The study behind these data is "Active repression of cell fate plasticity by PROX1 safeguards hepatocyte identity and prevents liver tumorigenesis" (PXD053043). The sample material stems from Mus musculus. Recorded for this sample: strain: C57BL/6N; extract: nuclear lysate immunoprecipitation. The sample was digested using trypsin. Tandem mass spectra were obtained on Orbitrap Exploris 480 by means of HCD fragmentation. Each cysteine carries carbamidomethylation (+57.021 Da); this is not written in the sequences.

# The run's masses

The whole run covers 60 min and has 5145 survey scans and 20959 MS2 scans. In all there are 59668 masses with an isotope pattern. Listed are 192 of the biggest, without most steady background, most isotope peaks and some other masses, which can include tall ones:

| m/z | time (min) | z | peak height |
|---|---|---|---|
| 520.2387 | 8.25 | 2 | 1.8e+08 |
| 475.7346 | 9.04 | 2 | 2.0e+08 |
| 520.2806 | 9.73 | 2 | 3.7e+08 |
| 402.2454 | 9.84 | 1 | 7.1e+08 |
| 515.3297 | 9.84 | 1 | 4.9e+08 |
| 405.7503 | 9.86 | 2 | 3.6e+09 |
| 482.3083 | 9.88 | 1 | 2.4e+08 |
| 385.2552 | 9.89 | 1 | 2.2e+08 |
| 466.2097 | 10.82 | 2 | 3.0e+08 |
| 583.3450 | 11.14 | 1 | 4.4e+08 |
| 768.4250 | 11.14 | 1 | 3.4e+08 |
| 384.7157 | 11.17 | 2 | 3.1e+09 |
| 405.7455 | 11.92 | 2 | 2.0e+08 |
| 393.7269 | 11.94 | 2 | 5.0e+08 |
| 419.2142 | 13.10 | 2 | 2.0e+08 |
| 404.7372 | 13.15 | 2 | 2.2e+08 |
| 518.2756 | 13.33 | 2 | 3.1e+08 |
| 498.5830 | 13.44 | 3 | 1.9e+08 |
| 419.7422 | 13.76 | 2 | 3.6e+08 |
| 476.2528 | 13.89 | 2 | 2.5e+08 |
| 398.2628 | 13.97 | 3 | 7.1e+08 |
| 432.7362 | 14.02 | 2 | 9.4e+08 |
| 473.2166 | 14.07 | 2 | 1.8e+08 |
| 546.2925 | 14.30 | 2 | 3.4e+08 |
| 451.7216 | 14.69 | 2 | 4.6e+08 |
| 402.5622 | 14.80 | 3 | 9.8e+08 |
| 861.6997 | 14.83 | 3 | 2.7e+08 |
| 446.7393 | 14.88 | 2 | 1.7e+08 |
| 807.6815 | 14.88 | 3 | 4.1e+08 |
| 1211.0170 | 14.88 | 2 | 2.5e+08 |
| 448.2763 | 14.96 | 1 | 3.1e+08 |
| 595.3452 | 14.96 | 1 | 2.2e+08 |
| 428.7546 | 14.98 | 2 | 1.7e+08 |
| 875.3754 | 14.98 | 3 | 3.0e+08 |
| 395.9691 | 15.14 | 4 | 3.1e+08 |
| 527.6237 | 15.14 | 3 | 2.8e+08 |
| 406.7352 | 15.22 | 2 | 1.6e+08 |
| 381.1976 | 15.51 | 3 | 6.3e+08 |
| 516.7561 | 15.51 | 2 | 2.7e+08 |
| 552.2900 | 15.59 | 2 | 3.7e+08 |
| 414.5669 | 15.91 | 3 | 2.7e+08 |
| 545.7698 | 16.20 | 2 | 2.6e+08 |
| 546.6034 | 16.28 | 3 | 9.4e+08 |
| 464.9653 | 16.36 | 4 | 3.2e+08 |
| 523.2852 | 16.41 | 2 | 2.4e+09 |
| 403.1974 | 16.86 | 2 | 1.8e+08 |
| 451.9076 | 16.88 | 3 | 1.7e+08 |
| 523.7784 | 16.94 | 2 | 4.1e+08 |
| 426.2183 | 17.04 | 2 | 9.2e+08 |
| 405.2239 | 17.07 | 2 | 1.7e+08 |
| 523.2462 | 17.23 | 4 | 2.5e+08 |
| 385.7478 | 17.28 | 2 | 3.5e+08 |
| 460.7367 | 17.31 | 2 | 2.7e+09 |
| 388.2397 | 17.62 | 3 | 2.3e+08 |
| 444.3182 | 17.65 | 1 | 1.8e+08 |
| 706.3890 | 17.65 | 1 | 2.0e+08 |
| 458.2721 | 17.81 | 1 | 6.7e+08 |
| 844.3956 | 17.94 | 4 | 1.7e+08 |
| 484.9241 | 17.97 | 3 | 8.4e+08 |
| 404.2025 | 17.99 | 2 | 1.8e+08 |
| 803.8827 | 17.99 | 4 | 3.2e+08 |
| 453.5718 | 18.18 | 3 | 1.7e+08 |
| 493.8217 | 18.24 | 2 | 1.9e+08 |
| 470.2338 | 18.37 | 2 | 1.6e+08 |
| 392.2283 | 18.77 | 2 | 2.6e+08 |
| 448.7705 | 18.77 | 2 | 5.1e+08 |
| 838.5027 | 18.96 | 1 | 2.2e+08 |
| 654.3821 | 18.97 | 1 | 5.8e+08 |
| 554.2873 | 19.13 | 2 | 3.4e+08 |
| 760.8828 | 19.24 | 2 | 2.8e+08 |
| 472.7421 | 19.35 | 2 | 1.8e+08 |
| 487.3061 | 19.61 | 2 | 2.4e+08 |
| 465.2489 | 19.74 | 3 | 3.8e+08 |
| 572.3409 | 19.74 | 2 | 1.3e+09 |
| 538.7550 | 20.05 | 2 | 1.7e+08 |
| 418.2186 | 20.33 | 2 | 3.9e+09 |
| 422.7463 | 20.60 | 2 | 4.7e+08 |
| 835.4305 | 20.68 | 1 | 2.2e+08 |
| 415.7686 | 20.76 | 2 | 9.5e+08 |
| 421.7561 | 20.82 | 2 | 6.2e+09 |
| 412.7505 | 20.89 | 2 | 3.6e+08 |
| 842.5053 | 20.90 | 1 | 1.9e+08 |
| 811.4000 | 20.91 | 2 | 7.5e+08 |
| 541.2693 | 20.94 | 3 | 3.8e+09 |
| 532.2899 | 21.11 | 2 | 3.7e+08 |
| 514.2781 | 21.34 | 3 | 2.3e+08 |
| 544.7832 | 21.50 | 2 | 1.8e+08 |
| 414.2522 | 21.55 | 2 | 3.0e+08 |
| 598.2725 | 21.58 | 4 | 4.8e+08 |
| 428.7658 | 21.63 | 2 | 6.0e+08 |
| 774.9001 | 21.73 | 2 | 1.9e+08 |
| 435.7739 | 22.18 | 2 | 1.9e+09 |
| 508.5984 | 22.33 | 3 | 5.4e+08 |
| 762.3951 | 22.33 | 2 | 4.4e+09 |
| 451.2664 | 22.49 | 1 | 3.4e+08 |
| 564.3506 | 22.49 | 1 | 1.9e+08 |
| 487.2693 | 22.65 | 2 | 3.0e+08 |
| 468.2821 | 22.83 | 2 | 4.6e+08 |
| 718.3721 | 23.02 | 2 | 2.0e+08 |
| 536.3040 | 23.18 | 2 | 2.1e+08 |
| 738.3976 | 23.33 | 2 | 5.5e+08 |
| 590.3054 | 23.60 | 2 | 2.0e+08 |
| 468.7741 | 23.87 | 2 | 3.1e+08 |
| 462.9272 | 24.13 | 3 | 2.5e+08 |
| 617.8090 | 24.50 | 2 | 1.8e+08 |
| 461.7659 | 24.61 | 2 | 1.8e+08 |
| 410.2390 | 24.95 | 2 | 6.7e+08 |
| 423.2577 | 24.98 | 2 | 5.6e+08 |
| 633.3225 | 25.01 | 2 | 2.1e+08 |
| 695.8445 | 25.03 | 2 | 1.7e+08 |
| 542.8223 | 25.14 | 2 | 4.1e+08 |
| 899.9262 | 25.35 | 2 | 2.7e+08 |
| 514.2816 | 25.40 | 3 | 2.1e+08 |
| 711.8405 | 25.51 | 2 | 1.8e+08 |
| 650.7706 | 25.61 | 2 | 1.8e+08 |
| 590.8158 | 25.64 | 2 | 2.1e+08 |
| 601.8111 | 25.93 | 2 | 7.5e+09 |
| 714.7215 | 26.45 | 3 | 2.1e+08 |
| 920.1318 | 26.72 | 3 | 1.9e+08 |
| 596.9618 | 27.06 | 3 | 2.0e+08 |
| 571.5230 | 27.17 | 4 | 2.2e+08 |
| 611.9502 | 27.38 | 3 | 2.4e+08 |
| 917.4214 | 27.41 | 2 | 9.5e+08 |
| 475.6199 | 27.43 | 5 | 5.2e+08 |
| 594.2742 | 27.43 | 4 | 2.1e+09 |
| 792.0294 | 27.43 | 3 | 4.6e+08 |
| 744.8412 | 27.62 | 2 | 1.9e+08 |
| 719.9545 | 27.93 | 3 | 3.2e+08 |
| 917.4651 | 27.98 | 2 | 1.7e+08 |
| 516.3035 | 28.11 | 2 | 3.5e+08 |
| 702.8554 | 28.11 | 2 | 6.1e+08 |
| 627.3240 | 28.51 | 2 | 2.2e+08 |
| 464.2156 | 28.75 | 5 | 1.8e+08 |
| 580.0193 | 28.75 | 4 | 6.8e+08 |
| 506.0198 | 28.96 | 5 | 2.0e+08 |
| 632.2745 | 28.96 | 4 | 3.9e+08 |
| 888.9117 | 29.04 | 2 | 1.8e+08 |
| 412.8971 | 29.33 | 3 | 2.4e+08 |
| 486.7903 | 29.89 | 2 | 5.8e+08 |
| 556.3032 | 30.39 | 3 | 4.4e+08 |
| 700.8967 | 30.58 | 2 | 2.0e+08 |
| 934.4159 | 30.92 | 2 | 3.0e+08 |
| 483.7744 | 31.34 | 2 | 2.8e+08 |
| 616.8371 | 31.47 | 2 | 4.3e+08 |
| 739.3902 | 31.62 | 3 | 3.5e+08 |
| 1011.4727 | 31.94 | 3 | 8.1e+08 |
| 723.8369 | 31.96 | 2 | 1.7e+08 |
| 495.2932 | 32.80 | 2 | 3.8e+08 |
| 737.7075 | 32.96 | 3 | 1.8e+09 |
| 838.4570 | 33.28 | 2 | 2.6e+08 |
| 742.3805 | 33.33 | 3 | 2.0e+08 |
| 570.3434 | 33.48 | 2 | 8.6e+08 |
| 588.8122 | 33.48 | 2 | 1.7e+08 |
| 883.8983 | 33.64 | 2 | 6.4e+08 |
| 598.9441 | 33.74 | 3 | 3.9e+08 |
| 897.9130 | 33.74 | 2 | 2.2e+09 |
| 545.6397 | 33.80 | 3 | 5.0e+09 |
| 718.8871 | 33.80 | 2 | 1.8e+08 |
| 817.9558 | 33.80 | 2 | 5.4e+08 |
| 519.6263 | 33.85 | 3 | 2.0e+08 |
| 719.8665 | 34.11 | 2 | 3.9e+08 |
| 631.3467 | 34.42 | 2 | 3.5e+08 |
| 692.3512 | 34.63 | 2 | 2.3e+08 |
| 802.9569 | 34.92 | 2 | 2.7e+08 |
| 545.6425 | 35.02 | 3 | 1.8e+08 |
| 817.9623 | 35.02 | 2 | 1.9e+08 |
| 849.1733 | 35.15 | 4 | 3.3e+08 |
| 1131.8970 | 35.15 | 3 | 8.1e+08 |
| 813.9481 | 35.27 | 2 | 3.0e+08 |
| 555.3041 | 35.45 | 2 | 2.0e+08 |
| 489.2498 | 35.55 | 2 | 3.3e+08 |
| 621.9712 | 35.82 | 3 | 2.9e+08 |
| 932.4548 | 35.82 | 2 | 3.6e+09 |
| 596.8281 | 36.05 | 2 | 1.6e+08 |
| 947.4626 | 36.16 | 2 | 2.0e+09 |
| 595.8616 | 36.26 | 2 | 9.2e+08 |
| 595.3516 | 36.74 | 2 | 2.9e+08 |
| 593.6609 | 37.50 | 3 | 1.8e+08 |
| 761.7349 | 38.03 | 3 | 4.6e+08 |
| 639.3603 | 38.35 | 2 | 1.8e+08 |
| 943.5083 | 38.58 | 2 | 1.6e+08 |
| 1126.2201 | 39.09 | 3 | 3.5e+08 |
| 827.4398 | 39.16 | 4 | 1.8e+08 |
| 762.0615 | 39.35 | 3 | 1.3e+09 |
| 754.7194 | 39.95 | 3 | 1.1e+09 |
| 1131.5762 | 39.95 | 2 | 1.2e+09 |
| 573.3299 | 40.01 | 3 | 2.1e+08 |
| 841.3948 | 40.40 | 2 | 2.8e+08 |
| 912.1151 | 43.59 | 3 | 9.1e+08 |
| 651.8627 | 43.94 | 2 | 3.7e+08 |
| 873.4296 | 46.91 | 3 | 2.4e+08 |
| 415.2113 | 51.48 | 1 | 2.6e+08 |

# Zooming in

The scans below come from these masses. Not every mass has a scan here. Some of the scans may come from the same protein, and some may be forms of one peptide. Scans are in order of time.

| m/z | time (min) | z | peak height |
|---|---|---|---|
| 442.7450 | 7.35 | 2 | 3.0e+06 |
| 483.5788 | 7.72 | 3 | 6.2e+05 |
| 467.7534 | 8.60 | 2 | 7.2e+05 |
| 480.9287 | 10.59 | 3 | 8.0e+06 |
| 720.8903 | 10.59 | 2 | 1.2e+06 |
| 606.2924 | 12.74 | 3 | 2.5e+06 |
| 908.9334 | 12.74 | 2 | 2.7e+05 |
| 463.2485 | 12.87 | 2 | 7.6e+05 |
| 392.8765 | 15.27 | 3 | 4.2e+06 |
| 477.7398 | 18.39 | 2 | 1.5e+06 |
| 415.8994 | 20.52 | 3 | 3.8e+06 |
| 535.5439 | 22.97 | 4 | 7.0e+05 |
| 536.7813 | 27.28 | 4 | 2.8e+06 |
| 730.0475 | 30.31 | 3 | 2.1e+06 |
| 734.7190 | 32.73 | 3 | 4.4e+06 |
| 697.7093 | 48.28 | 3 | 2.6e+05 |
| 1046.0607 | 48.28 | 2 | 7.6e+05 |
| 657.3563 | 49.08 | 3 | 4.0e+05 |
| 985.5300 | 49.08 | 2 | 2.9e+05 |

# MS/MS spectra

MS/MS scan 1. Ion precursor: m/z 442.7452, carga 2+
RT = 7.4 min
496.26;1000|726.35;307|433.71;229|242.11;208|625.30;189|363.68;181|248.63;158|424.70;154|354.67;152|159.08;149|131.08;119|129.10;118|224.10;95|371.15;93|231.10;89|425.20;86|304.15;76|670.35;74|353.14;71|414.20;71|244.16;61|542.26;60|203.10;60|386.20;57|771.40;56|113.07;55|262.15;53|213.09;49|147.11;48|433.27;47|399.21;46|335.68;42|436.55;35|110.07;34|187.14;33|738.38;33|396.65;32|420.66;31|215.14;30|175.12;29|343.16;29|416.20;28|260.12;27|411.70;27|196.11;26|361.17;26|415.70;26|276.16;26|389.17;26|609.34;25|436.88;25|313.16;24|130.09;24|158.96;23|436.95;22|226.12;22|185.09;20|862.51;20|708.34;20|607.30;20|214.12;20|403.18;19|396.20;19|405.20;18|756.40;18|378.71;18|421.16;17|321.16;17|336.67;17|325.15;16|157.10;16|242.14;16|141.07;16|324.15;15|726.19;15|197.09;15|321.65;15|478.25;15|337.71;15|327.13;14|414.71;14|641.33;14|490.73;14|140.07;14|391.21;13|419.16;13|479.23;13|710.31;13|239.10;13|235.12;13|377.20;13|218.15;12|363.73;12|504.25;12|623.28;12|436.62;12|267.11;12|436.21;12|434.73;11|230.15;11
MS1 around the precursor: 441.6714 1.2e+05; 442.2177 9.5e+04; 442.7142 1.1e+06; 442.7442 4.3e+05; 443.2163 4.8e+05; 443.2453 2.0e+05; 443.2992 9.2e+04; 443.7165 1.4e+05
Interpretation: LTKHEEK
Reliability: 90%
Identified fragments: y1-H2O at 129.10, y5 at 670.35, y4 at 542.26, y6(2+) at 386.20, y6 at 771.40, y1 at 147.11, y5(2+) at 335.68, immonium H at 110.07, a2 at 187.14, b6 at 738.38, b2 at 215.14, y2 at 276.16, b5 at 609.34, y1-NH3 at 130.09, y3 at 405.20, y6-H2O(2+) at 377.20
Probable second peptide in the scan: GTTEPHSR, 2+, precursor 442.71. Ions: b2 at 159.08, y1 at 175.12, b3 at 260.12, y2 at 262.15, b4 at 389.17, y3 at 399.21, y4 at 496.26, y5 at 625.30, b7 at 710.31, y6 at 726.35

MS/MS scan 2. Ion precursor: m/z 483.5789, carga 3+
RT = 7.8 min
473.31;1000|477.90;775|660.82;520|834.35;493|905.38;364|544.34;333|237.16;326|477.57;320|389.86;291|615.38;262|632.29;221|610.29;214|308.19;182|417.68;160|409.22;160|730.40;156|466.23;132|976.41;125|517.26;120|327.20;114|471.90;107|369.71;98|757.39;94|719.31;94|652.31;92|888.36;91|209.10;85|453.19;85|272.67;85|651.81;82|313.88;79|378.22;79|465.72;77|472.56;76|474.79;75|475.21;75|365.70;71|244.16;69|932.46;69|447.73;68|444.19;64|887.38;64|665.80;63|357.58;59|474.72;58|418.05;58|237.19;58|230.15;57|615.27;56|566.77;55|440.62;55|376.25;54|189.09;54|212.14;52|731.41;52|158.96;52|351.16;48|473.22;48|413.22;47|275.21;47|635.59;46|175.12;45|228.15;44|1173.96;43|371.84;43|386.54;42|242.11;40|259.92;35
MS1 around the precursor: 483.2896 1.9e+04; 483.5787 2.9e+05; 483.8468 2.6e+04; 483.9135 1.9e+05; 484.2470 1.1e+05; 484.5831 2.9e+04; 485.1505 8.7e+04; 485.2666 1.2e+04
Interpretation: KTSAEDSDAAPTKK
Reliability: 99%
Identified fragments: y4 at 473.31, precursor-NH3(3+) at 477.90, y13(2+) at 660.82, b8 at 834.35, b9 at 905.38, y5 at 544.34, y4(2+) at 237.16, precursor-H2O(3+) at 477.57, y6 at 615.38, b6 at 632.29, y12(2+) at 610.29, y6(2+) at 308.19, b8(2+) at 417.68, y8(2+) at 409.22, y7 at 730.40, b10 at 976.41, b5 at 517.26, PTK internal at 327.20, b7 at 719.31, y13-NH3(2+) at 652.31, b9-NH3 at 888.36, b9(2+) at 453.19, y5(2+) at 272.67, b13(2+) at 651.81, y7(2+) at 365.70, y9 at 932.46, b9-H2O(2+) at 444.19, b9-H2O at 887.38, b2 at 230.15, b6-NH3 at 615.27, y11(2+) at 566.77, y3 at 376.25, TS internal at 189.09, b2-H2O at 212.14, b7-H2O(2+) at 351.16, y2 at 275.21, y4-H2O(2+) at 228.15

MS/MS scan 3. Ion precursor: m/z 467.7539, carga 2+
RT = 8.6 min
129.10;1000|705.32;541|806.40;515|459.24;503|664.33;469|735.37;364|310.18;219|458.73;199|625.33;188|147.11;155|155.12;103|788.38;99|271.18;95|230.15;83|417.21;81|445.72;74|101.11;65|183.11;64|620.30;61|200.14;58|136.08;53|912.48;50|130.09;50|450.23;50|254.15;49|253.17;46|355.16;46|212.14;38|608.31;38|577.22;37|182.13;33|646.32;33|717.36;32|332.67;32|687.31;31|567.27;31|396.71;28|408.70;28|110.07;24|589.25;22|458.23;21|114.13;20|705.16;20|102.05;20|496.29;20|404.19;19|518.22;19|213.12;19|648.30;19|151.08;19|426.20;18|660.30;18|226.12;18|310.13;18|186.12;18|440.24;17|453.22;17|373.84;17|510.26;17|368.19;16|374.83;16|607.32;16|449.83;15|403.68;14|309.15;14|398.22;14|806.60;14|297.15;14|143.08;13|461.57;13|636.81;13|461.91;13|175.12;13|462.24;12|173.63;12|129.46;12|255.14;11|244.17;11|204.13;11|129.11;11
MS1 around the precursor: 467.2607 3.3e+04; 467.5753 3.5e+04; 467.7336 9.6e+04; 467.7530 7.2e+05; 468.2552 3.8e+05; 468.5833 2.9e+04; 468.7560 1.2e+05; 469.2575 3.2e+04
Interpretation: KAAPGAEYK
Reliability: 99%
Identified fragments: y1-H2O at 129.10, y8 at 806.40, precursor-NH3(2+) at 459.24, y6 at 664.33, y7 at 735.37, y2 at 310.18, b7 at 625.33, y1 at 147.11, b3 at 271.18, a1 at 101.11, b2-NH3 at 183.11, b2 at 200.14, immonium Y at 136.08, y1-NH3 at 130.09, b3-NH3 at 254.15, b3-H2O at 253.17, PGAE internal at 355.16, b7-NH3 at 608.31, b2-H2O at 182.13, y6-H2O at 646.32, y7-H2O at 717.36, y6(2+) at 332.67, y5 at 567.27, immonium E at 102.05, b6 at 496.29, PGAEY internal at 518.22, APG internal at 226.12, y4 at 510.26, y7(2+) at 368.19, b7-H2O at 607.32, AAPG internal at 297.15, AA internal at 143.08

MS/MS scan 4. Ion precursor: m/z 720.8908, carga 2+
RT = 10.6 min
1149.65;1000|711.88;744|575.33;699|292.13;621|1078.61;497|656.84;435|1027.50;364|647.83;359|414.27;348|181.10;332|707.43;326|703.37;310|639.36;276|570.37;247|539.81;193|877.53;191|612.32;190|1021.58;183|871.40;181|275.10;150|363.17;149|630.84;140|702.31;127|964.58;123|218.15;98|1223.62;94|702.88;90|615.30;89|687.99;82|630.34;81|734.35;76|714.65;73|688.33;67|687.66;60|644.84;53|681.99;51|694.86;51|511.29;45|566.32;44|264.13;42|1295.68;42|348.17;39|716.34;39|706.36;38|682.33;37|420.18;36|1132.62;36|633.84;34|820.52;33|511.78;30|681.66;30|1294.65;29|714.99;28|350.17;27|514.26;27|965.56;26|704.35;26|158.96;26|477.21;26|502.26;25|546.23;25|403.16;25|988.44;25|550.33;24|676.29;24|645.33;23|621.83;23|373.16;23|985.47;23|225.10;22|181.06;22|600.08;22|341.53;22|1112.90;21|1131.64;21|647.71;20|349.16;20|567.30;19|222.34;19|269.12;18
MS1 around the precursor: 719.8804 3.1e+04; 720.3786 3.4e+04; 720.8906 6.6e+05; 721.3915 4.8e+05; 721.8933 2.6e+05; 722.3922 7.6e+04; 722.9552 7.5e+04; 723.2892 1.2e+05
Interpretation: YQAGGSGIHRPVAK
Reliability: 99%
Identified fragments: y12 at 1149.65, precursor-H2O(2+) at 711.88, y12(2+) at 575.33, b2 at 292.13, y11 at 1078.61, b10 at 1027.50, b13(2+) at 647.83, y4 at 414.27, y6 at 707.43, y13(2+) at 639.36, y5 at 570.37, y11(2+) at 539.81, y8 at 877.53, b12(2+) at 612.32, y10 at 1021.58, b9 at 871.40, b2-NH3 at 275.10, b3 at 363.17, y13-NH3(2+) at 630.84, y9 at 964.58, y2 at 218.15, b12 at 1223.62, y13-H2O(2+) at 630.34, b8 at 734.35, y10(2+) at 511.29, y12-H2O(2+) at 566.32, a2 at 264.13, b8-H2O at 716.34, b4 at 420.18, y12-NH3 at 1132.62, y7 at 820.52, b13 at 1294.65, b10(2+) at 514.26, b5 at 477.21, b6-H2O at 546.23, b4-NH3 at 403.16, y12-H2O at 1131.64

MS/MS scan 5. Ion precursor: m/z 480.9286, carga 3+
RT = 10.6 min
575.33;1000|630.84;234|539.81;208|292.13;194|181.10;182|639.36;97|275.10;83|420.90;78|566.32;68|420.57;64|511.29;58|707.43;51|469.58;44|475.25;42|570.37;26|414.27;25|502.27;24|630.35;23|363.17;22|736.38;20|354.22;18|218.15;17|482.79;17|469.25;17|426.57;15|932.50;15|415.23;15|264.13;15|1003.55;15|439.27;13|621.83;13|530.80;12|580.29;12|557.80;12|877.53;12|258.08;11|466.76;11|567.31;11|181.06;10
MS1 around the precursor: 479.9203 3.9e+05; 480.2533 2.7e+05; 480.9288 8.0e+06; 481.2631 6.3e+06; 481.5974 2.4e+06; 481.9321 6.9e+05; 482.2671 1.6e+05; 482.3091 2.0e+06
The same neutral mass as scan 4, in a different charge state and at about the same time. Recurring here: that scan's y2, y4, y5, y6, y8, y11(2+), y12(2+) and y13(2+).
Interpretation: YQAGGSGIHRPVAK
Reliability: 99%
Identified fragments: y12(2+) at 575.33, y13-NH3(2+) at 630.84, y11(2+) at 539.81, b2 at 292.13, y13(2+) at 639.36, b2-NH3 at 275.10, y12-H2O(2+) at 566.32, y6 at 707.43, precursor-NH3(3+) at 475.25, y5 at 570.37, y4 at 414.27, y13-H2O(2+) at 630.35, b3 at 363.17, y6(2+) at 354.22, y2 at 218.15, y9(2+) at 482.79, y13(3+) at 426.57, a2 at 264.13, y8(2+) at 439.27, y11-H2O(2+) at 530.80, y8 at 877.53

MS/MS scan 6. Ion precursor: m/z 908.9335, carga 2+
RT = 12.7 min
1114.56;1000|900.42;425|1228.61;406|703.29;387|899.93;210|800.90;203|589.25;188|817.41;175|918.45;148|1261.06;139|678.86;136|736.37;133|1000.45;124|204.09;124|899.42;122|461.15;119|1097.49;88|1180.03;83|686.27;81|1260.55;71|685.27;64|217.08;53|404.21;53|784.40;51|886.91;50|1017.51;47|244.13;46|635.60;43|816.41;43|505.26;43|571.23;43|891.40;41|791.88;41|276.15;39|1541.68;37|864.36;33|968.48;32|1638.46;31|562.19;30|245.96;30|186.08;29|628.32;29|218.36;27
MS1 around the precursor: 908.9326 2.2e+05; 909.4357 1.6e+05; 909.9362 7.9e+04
Interpretation: TDEDKNPVTNPTTQEK
Reliability: 98%
Identified fragments: y10 at 1114.56, precursor-NH3(2+) at 900.42, y11 at 1228.61, b6 at 703.29, precursor-H2O(2+) at 899.93, y14(2+) at 800.90, b5 at 589.25, y7 at 817.41, y8 at 918.45, y12(2+) at 678.86, y13(2+) at 736.37, b9 at 1000.45, b8 at 899.42, b4 at 461.15, b10-NH3 at 1097.49, b6-NH3 at 686.27, b6-H2O at 685.27, b2 at 217.08, y3 at 404.21, y9 at 1017.51, DK internal at 244.13, y4 at 505.26, b5-H2O at 571.23, y14-H2O(2+) at 791.88, y2 at 276.15, b14 at 1541.68

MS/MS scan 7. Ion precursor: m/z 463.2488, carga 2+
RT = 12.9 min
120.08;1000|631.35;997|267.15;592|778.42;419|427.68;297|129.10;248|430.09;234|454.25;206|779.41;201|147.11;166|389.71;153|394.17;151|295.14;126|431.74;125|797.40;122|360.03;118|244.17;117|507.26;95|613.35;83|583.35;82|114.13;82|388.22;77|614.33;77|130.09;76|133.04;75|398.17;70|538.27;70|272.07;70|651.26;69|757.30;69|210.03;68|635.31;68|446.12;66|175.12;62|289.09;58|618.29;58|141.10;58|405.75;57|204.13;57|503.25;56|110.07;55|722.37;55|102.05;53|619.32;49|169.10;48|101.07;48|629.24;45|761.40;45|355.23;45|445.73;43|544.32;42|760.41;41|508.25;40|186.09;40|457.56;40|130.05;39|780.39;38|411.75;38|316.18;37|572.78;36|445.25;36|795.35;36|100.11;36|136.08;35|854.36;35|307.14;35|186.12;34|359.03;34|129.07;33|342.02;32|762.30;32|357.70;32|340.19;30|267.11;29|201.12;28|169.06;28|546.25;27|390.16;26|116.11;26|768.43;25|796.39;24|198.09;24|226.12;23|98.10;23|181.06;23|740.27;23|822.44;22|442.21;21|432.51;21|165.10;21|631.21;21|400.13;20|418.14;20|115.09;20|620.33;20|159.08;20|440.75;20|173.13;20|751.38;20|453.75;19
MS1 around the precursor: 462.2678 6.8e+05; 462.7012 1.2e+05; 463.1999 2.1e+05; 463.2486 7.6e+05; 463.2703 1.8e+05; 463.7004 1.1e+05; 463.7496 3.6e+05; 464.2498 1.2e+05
Interpretation: FFSRPSGK
Reliability: 99%
Identified fragments: immonium F at 120.08, y6 at 631.35, a2 at 267.15, y7 at 778.42, y1-H2O at 129.10, precursor-H2O(2+) at 454.25, y1 at 147.11, y7(2+) at 389.71, b2 at 295.14, y6-H2O at 613.35, y4 at 388.22, y6-NH3 at 614.33, y1-NH3 at 130.09, b4 at 538.27, y2 at 204.13, y7-NH3 at 761.40, y5 at 544.32, y7-H2O at 760.41, y6(2+) at 316.18, y2-H2O at 186.12

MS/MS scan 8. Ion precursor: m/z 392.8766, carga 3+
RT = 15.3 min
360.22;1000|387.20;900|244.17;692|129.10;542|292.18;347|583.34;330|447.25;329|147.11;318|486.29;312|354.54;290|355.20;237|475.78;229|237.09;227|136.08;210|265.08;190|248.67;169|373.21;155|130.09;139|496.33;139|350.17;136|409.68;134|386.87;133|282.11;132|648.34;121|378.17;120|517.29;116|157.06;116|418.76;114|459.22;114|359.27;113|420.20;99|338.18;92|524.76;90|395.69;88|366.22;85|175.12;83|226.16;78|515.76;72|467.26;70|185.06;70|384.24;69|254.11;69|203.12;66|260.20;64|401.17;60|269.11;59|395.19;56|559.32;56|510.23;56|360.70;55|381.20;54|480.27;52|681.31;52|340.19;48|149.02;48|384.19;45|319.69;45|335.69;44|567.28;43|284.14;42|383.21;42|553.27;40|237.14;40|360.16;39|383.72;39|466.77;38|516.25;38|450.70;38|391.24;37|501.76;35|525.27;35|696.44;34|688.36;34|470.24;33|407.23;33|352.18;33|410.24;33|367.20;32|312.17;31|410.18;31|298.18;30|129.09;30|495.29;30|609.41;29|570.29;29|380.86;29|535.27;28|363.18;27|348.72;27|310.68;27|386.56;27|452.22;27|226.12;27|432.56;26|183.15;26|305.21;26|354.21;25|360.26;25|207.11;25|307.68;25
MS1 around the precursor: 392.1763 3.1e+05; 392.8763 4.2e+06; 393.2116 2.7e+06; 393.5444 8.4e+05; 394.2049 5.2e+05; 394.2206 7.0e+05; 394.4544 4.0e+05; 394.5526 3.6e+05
Interpretation: KNS[+79.9663]ASLHVLK
Reliability: 95%
Identified fragments: precursor-H3PO4(3+) at 360.22, precursor-NH3(3+) at 387.20, y1-H2O at 129.10, y1 at 147.11, y9-H3PO4(2+) at 475.78, y4(2+) at 248.67, y1-NH3 at 130.09, y4 at 496.33, b7(2+) at 409.68, precursor-H2O(3+) at 386.87, y8-H3PO4(2+) at 418.76, b8(2+) at 459.22, y3 at 359.27, SLH internal at 338.18, y9(2+) at 524.76, b9(2+) at 515.76, y7(2+) at 384.24, y2 at 260.20, b7-NH3(2+) at 401.17, b7-H3PO4(2+) at 360.70, b6 at 681.31, b4-H3PO4 at 383.21, b9-H3PO4(2+) at 466.77, y9-NH3(2+) at 516.25, b8-NH3(2+) at 450.70, y6 at 696.44, b5-H3PO4 at 470.24, b3-H3PO4 at 312.17, y5 at 609.41, y6(2+) at 348.72, b2-NH3 at 226.12, y5(2+) at 305.21

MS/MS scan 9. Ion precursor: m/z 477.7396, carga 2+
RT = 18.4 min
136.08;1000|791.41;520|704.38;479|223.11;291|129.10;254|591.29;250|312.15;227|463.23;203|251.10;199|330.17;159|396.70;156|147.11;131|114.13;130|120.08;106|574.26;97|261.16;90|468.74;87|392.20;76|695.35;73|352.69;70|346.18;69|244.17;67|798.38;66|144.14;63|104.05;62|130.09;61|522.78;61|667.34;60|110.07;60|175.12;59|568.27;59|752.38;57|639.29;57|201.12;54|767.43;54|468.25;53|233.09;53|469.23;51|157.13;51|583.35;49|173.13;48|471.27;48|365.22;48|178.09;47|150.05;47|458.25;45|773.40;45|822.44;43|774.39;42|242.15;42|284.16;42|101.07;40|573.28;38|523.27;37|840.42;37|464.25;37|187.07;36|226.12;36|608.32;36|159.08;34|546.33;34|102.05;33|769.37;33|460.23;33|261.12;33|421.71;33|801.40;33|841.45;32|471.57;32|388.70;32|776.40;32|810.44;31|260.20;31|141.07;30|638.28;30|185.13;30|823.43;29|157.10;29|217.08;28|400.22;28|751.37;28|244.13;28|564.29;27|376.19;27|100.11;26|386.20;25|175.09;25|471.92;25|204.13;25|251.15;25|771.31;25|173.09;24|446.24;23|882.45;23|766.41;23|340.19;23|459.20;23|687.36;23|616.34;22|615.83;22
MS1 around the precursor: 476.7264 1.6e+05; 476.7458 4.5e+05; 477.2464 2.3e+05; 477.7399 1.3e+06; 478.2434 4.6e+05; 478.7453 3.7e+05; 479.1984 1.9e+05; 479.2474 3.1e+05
Interpretation: YSLQAMNK
Reliability: 99%
Identified fragments: immonium Y at 136.08, y7 at 791.41, y6 at 704.38, a2 at 223.11, y1-H2O at 129.10, y5 at 591.29, y4 at 463.23, b2 at 251.10, y1 at 147.11, y5-NH3 at 574.26, y2 at 261.16, y3 at 392.20, y6(2+) at 352.69, immonium M at 104.05, y1-NH3 at 130.09, SL internal at 201.12, b2-H2O at 233.09, SL-CO internal at 173.13, y7-H2O at 773.40, y7-NH3 at 774.39, LQ internal at 242.15, immonium Q at 101.07, SLQA internal at 400.22, y2-NH3 at 244.13

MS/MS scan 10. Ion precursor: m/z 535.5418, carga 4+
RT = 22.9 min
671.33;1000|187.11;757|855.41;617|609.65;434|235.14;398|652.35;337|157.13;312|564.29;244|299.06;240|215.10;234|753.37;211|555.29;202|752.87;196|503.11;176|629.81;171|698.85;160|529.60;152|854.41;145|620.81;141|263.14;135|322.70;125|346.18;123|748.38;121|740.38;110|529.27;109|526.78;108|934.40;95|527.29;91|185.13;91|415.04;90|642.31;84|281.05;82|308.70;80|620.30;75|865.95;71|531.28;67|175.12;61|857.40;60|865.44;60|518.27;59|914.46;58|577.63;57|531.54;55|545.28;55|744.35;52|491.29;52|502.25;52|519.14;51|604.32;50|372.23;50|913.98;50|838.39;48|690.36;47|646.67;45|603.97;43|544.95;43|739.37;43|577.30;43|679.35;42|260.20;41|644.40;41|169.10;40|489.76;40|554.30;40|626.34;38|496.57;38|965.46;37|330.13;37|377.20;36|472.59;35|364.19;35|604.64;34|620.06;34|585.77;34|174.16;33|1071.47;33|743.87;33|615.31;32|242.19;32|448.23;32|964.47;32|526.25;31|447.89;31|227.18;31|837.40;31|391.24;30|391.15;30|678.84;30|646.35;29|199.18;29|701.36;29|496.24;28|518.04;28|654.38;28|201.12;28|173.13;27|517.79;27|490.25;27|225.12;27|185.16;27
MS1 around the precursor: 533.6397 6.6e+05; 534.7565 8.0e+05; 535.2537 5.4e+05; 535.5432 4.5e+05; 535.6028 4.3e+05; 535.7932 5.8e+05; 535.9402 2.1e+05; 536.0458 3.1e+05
Interpretation: ALKPPHVILVHGEQNEMAR
Reliability: 99%
Identified fragments: y16(3+) at 609.65, y17(3+) at 652.35, a2 at 157.13, y12(2+) at 698.85, b6(2+) at 322.70, y13(2+) at 748.38, y8 at 934.40, b2 at 185.13, y11(2+) at 642.31, y15(2+) iso1 at 865.95, precursor-NH3(4+) at 531.28, y1 at 175.12, y15(2+) at 865.44, y15(3+) iso1 at 577.63, y14(3+) iso1 at 545.28, b7(2+) at 372.23, y16(2+) at 913.98, y14(3+) at 544.95, y13-H2O(2+) at 739.37, y15(3+) at 577.30, b6 at 644.40, y3 at 377.20, y10(2+) at 585.77, y9 at 1071.47
Probable second peptide in the scan: DVDNAYMIK, 2+, precursor 534.75. Ions: b2 at 215.10, y2 at 260.20, b3 at 330.13, y3 at 391.24, y4 at 554.30, y7 at 854.41

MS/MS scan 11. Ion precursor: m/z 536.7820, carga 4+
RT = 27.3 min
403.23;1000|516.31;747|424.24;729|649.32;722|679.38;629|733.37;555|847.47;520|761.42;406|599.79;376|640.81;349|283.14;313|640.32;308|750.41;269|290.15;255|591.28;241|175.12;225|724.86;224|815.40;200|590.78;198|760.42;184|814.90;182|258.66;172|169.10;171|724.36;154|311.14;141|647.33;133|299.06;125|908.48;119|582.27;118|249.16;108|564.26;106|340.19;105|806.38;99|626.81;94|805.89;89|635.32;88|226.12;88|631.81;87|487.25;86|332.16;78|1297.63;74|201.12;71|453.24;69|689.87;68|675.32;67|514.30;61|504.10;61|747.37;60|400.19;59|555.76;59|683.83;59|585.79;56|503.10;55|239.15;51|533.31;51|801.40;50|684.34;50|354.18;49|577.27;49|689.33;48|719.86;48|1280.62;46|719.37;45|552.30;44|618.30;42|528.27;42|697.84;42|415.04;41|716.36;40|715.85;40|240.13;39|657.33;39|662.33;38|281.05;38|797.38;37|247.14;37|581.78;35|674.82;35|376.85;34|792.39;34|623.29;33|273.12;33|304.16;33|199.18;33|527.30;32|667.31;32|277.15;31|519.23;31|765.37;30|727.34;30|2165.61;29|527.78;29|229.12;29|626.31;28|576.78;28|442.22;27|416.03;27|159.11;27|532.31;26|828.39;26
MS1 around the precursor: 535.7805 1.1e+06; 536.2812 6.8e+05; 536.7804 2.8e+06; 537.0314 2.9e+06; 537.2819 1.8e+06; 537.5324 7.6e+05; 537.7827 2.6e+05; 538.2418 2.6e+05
Interpretation: QKDDEKTPQGAVPAYLLDR
Reliability: 99%
Identified fragments: y3 at 403.23, y4 at 516.31, y7(2+) at 424.24, b12(2+) at 649.32, y5 at 679.38, b14(2+) at 733.37, y7 at 847.47, b11(2+) at 599.79, b12-NH3(2+) at 640.81, b12-H2O(2+) at 640.32, y6 at 750.41, y2 at 290.15, b11-NH3(2+) at 591.28, y1 at 175.12, b14-NH3(2+) at 724.86, b15(2+) iso1 at 815.40, b11-H2O(2+) at 590.78, b15(2+) at 814.90, y4(2+) at 258.66, PA internal at 169.10, b14-H2O(2+) at 724.36, YL-CO internal at 249.16, b10(2+) at 564.26, y5(2+) at 340.19, b15-NH3(2+) at 806.38, b15-H2O(2+) at 805.89, PQ internal at 226.12, PAY internal at 332.16, b12 at 1297.63, LD-CO internal at 201.12, PQGAV internal at 453.24, b11(3+) at 400.19, b10-NH3(2+) at 555.76, b2-H2O at 239.15, b3-H2O at 354.18, b13-NH3(2+) at 689.33, b12-NH3 at 1280.62, b13(2+) at 697.84, b2-NH3 at 240.13, b18(3+) at 657.33, y2-NH3 at 273.12, YL internal at 277.15, LD internal at 229.12

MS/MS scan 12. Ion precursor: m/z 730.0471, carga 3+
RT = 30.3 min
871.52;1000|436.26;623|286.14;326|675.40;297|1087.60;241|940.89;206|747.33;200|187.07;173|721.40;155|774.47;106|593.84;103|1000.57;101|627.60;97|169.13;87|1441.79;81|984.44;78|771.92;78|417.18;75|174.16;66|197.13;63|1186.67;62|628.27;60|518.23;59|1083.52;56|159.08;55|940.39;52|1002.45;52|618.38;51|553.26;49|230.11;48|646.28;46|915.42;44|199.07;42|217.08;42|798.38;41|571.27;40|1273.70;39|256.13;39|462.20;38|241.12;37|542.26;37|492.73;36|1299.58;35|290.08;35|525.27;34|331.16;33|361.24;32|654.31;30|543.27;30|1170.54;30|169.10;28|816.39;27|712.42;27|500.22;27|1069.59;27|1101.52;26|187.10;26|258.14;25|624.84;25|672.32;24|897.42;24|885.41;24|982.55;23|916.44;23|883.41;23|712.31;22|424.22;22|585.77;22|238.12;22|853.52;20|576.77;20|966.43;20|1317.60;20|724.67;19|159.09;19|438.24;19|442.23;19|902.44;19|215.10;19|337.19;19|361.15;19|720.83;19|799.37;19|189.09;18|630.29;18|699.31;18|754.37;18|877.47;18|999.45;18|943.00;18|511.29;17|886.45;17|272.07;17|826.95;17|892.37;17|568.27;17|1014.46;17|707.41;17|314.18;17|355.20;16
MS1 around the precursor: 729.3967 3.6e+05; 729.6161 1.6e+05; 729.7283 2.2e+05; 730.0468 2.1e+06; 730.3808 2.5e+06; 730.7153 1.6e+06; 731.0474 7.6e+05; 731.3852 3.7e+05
Interpretation: DVAMTQTPASVSEPVGGTVTIK
Reliability: 75%
Identified fragments: y9 at 871.52, y9(2+) at 436.26, b3 at 286.14, y7 at 675.40, y11 at 1087.60, b7 at 747.33, y15(2+) at 721.40, y8 at 774.47, y12(2+) at 593.84, y10 at 1000.57, PV-CO internal at 169.13, y15 at 1441.79, b10-H2O at 984.44, y16(2+) at 771.92, b4 at 417.18, PV internal at 197.13, y12 at 1186.67, b6-H2O at 628.27, b5 at 518.23, b11-H2O at 1083.52, AS internal at 159.08, b10 at 1002.45, y6 at 618.38, TQ internal at 230.11, b6 at 646.28, b9 at 915.42, SE-H2O internal at 199.07, SE internal at 217.08, PASVSE internal at 571.27, y13 at 1273.70, PAS internal at 256.13, MTQT internal at 462.20, b13-H2O at 1299.58, TQT internal at 331.16, y3 at 361.24, b12-H2O at 1170.54, PA internal at 169.10, b5-H2O at 500.22, y11-H2O at 1069.59, b11 at 1101.52, a2 at 187.10, a3 at 258.14, b9-H2O at 897.42, y10-H2O at 982.55, PAS-H2O internal at 238.12, y9-H2O at 853.52, b13 at 1317.60, PASVS internal at 442.23, b2 at 215.10, MTQ internal at 361.15, SE-CO internal at 189.09, y18-H2O(2+) at 877.47, y19-H2O(2+) at 943.00, PVGGTV internal at 511.29, y17-H2O(2+) at 826.95, PASV internal at 355.20

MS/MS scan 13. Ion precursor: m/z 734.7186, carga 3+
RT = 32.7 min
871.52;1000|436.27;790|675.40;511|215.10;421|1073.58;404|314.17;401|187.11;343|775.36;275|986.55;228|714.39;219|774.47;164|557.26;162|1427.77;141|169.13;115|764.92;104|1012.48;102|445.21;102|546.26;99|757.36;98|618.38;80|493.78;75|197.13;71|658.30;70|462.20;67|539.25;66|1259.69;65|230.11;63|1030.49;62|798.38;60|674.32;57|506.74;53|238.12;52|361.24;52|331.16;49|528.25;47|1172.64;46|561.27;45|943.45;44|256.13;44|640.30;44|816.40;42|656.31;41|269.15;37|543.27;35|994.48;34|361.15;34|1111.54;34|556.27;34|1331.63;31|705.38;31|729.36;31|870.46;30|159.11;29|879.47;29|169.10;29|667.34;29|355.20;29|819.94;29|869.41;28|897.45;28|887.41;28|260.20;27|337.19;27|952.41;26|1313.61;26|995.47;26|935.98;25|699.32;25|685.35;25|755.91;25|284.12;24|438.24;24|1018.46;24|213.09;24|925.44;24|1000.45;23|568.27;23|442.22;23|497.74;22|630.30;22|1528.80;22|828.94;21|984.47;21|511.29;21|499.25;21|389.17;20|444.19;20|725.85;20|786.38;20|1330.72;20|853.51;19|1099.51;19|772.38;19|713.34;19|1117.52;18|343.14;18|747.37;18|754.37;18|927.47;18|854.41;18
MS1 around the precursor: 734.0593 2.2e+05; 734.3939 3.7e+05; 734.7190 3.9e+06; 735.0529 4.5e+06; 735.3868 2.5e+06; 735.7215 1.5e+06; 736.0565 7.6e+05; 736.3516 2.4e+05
Interpretation: DVVMTQTPASVSDPVGGTVTIK
Reliability: 75%
Identified fragments: y9 at 871.52, y9(2+) at 436.27, y7 at 675.40, b2 at 215.10, y11 at 1073.58, b3 at 314.17, a2 at 187.11, y10 at 986.55, y15(2+) at 714.39, y8 at 774.47, PASVSD internal at 557.26, y15 at 1427.77, PV-CO internal at 169.13, y16(2+) at 764.92, b10-H2O at 1012.48, b4 at 445.21, b5 at 546.26, b7-H2O at 757.36, y6 at 618.38, y10(2+) at 493.78, PV internal at 197.13, MTQT internal at 462.20, y13 at 1259.69, TQ internal at 230.11, b10 at 1030.49, b6 at 674.32, PAS-H2O internal at 238.12, y3 at 361.24, TQT internal at 331.16, b5-H2O at 528.25, y12 at 1172.64, b9 at 943.45, PAS internal at 256.13, b6-H2O at 656.31, MTQ internal at 361.15, b11-H2O at 1111.54, b13 at 1331.63, y18-H2O(2+) at 870.46, y18(2+) at 879.47, PA internal at 169.10, PASV internal at 355.20, y17-H2O(2+) at 819.94, y2 at 260.20, b13-H2O at 1313.61, y19-H2O(2+) at 935.98, y16-H2O(2+) at 755.91, DP internal at 213.09, b9-H2O at 925.44, y17(2+) at 828.94, PVGGTV internal at 511.29, SVSD internal at 389.17, y14 at 1330.72, y9-H2O at 853.51, MTQ-H2O internal at 343.14, b8-H2O at 854.41

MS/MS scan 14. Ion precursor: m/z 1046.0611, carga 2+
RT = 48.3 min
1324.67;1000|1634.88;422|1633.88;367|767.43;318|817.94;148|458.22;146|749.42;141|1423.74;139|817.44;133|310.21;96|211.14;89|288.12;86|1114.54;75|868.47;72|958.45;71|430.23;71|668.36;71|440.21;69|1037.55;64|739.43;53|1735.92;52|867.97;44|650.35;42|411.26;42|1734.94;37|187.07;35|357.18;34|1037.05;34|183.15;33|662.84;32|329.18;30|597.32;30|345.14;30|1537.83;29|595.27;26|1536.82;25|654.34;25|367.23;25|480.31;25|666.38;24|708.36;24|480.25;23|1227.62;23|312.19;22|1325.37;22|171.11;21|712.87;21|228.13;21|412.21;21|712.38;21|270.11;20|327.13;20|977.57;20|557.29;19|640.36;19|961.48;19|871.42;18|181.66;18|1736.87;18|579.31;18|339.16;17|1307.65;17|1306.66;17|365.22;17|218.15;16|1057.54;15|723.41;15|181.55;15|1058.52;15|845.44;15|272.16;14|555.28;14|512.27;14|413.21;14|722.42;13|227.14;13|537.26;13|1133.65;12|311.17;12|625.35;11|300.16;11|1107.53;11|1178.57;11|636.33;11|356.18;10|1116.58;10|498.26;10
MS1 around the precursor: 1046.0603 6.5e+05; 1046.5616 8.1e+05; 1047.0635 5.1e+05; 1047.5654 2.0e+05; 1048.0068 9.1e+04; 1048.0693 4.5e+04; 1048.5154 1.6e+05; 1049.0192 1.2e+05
Interpretation: GIGETPIVPLGVSYIDDFAK
Reliability: 99%
Identified fragments: y12 at 1324.67, y15 iso1 at 1634.88, y15 at 1633.88, b8 at 767.43, y15(2+) iso1 at 817.94, b5 at 458.22, b8-H2O at 749.42, y13 at 1423.74, y15(2+) at 817.44, PIV internal at 310.21, PI internal at 211.14, GET internal at 288.12, y10 at 1114.54, y16(2+) iso1 at 868.47, y8 at 958.45, a5 at 430.23, b7 at 668.36, b5-H2O at 440.21, precursor-NH3(2+) at 1037.55, a8 at 739.43, y16(2+) at 867.97, b7-H2O at 650.35, TPIV internal at 411.26, y16 at 1734.94, GE internal at 187.07, b4 at 357.18, precursor-H2O(2+) at 1037.05, PI-CO internal at 183.15, y12(2+) at 662.84, a4 at 329.18, y5 at 595.27, y14 at 1536.82, VPLG internal at 367.23, y6 at 708.36, y4 at 480.25, y11 at 1227.62, TPI internal at 312.19, b2 at 171.11, y13(2+) iso1 at 712.87, b3 at 228.13, y13(2+) at 712.38, GET-H2O internal at 270.11, b10 at 977.57, a7 at 640.36, y7 at 871.42, b4-H2O at 339.16, y12-NH3 at 1307.65, y12-H2O at 1306.66, y3 at 365.22, y2 at 218.15, b6 at 555.28, b6-H2O at 537.26, b12 at 1133.65, IGE internal at 300.16

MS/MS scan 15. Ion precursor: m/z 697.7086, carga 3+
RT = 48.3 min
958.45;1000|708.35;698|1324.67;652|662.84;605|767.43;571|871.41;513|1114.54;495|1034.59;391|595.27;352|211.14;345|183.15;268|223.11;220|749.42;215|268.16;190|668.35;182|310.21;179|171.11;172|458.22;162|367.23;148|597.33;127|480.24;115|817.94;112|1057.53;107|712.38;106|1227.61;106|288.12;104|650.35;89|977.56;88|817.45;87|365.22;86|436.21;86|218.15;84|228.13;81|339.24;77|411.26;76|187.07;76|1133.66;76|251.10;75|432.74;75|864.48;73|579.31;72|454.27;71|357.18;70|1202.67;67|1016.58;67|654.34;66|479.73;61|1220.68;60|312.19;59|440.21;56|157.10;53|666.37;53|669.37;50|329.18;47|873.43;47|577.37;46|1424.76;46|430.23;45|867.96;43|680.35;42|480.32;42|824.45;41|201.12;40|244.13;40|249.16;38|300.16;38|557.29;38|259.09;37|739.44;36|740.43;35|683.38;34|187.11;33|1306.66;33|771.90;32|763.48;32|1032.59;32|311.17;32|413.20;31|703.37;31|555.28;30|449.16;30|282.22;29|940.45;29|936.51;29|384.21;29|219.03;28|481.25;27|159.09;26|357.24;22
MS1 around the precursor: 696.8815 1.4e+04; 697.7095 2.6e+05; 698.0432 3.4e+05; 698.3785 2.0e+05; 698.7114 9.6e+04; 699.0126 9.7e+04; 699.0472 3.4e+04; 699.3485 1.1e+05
The same neutral mass as scan 14, at another charge and at about the same time. Shared peaks include scan 14's y8, y10, y11, y12, y12(2+), y13(2+), y15(2+) and y16(2+).
Interpretation: GIGETPIVPLGVSYIDDFAK
Reliability: 99%
Identified fragments: y8 at 958.45, y6 at 708.35, y12 at 1324.67, y12(2+) at 662.84, b8 at 767.43, y7 at 871.41, y10 at 1114.54, b11 at 1034.59, y5 at 595.27, PI internal at 211.14, PI-CO internal at 183.15, SY-CO internal at 223.11, b8-H2O at 749.42, PLG internal at 268.16, b7 at 668.35, PIV internal at 310.21, b2 at 171.11, b5 at 458.22, VPLG internal at 367.23, y4 at 480.24, y9 at 1057.53, y13(2+) at 712.38, y11 at 1227.61, GET internal at 288.12, b7-H2O at 650.35, b10 at 977.56, y15(2+) at 817.45, y3 at 365.22, y7(2+) at 436.21, y2 at 218.15, b3 at 228.13, GE internal at 187.07, b12 at 1133.66, SY internal at 251.10, b9 at 864.48, PLGVS internal at 454.27, b4 at 357.18, b13-H2O at 1202.67, b11-H2O at 1016.58, y12-NH3(2+) at 654.34, y8(2+) at 479.73, b13 at 1220.68, TPI internal at 312.19, b5-H2O at 440.21, GV internal at 157.10, a4 at 329.18, PIVPLG internal at 577.37, a5 at 430.23, y16(2+) at 867.96, y2-NH3 at 201.12, GVS internal at 244.13, a8 at 739.44, VS internal at 187.11, y12-H2O at 1306.66, y13-H2O(2+) at 703.37, b6 at 555.28, DDFA internal at 449.16

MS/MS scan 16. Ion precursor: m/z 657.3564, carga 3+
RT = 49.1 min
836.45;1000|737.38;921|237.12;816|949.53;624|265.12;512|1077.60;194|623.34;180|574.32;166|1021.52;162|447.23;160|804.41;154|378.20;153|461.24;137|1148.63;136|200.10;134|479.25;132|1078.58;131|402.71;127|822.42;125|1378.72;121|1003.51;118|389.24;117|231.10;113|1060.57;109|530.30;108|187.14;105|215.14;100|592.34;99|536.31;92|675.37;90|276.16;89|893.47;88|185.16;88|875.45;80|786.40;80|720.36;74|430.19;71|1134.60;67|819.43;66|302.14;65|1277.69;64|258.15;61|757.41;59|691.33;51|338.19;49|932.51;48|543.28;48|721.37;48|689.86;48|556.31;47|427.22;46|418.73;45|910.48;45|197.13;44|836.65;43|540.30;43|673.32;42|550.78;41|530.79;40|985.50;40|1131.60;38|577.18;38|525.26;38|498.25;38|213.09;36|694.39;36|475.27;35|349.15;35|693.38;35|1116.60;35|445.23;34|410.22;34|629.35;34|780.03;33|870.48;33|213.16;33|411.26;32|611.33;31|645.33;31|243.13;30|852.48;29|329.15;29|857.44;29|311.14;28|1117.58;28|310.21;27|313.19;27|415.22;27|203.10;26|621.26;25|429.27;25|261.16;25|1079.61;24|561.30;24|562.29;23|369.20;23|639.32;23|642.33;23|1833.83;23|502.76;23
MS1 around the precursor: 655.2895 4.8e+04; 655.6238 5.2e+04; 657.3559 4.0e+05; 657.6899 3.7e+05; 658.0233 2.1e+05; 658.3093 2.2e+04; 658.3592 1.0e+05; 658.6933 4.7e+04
Interpretation: TYLTITEAQLVNSFLEK
Reliability: 99%
Identified fragments: y7 at 836.45, y6 at 737.38, a2 at 237.12, y8 at 949.53, b2 at 265.12, y9 at 1077.60, y5 at 623.34, b5-H2O at 574.32, b9 at 1021.52, b7-H2O at 804.41, b3 at 378.20, b4-H2O at 461.24, y10 at 1148.63, AQ internal at 200.10, b4 at 479.25, b7 at 822.42, y12 at 1378.72, b9-H2O at 1003.51, y3 at 389.24, TE internal at 231.10, y9-NH3 at 1060.57, y9-H2O(2+) at 530.30, LT-CO internal at 187.14, LT internal at 215.14, b5 at 592.34, y4 at 536.31, b6-H2O at 675.37, y2 at 276.16, b8 at 893.47, LV-CO internal at 185.16, b8-H2O at 875.45, y6-NH3 at 720.36, TEAQ internal at 430.19, b10 at 1134.60, y7-NH3 at 819.43, TEA internal at 302.14, y11 at 1277.69, y2-H2O at 258.15, y8-NH3 at 932.51, y12(2+) at 689.86, y7(2+) at 418.73, LT-H2O internal at 197.13, y9-NH3(2+) at 530.79, y10-NH3 at 1131.60, TE-H2O internal at 213.09, y8(2+) at 475.27, NSF internal at 349.15, b6 at 693.38, b10-H2O at 1116.60, TITE internal at 445.23, y7-NH3(2+) at 410.22, LV internal at 213.16, LE internal at 243.13, EAQ internal at 329.15, EAQ-H2O internal at 311.14, b10-NH3 at 1117.58, AQL internal at 313.19, ITEA internal at 415.22, TE-CO internal at 203.10, LTIT internal at 429.27, FL internal at 261.16, y6(2+) at 369.20

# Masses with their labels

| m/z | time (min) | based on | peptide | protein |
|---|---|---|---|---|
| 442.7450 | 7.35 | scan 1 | LTKHEEK | Rpl35 |
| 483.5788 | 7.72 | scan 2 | KTSAEDSDAAPTKK | Gnl2 |
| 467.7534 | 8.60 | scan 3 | KAAPGAEYK | Rrp12 |
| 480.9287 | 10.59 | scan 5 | YQAGGSGIHRPVAK | Rrp12 |
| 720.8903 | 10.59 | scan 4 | YQAGGSGIHRPVAK | Rrp12 |
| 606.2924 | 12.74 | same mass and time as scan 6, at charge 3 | TDEDKNPVTNPTTQEK | Slco1b2 |
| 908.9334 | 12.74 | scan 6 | TDEDKNPVTNPTTQEK | Slco1b2 |
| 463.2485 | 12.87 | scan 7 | FFSRPSGK | Rrp12 |
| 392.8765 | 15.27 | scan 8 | KNS[+79.9663]ASLHVLK | Slco1b2 |
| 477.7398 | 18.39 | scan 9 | YSLQAMNK | Mybbp1a |
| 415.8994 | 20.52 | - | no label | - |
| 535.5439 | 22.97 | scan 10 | ALKPPHVILVHGEQNEMAR | Cpsf3 |
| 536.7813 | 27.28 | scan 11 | QKDDEKTPQGAVPAYLLDR | Nsa2 |
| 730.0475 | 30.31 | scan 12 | DVAMTQTPASVSEPVGGTVTIK (uncertain) | - |
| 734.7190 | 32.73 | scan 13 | DVVMTQTPASVSDPVGGTVTIK (uncertain) | - |
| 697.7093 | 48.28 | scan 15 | GIGETPIVPLGVSYIDDFAK | Slco1b2 |
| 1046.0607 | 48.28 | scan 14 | GIGETPIVPLGVSYIDDFAK | Slco1b2 |
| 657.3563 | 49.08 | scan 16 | TYLTITEAQLVNSFLEK | Rrp12 |
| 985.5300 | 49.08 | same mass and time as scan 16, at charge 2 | TYLTITEAQLVNSFLEK | Rrp12 |

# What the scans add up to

- Scans 3, 4, 5, 7 and 16: 4 peptides of RRP12-like protein (Rrp12, Q6P5B0). These scans cover residues 41-48, 720-736 and 1209-1231 of its 1295 residues.
- Scans 6, 8, 14 and 15: 3 peptides of Solute carrier organic anion transporter family member 1B2 (Slco1b2, Q9JJL3). These scans cover residues 177-196 and 286-311 of its 689 residues.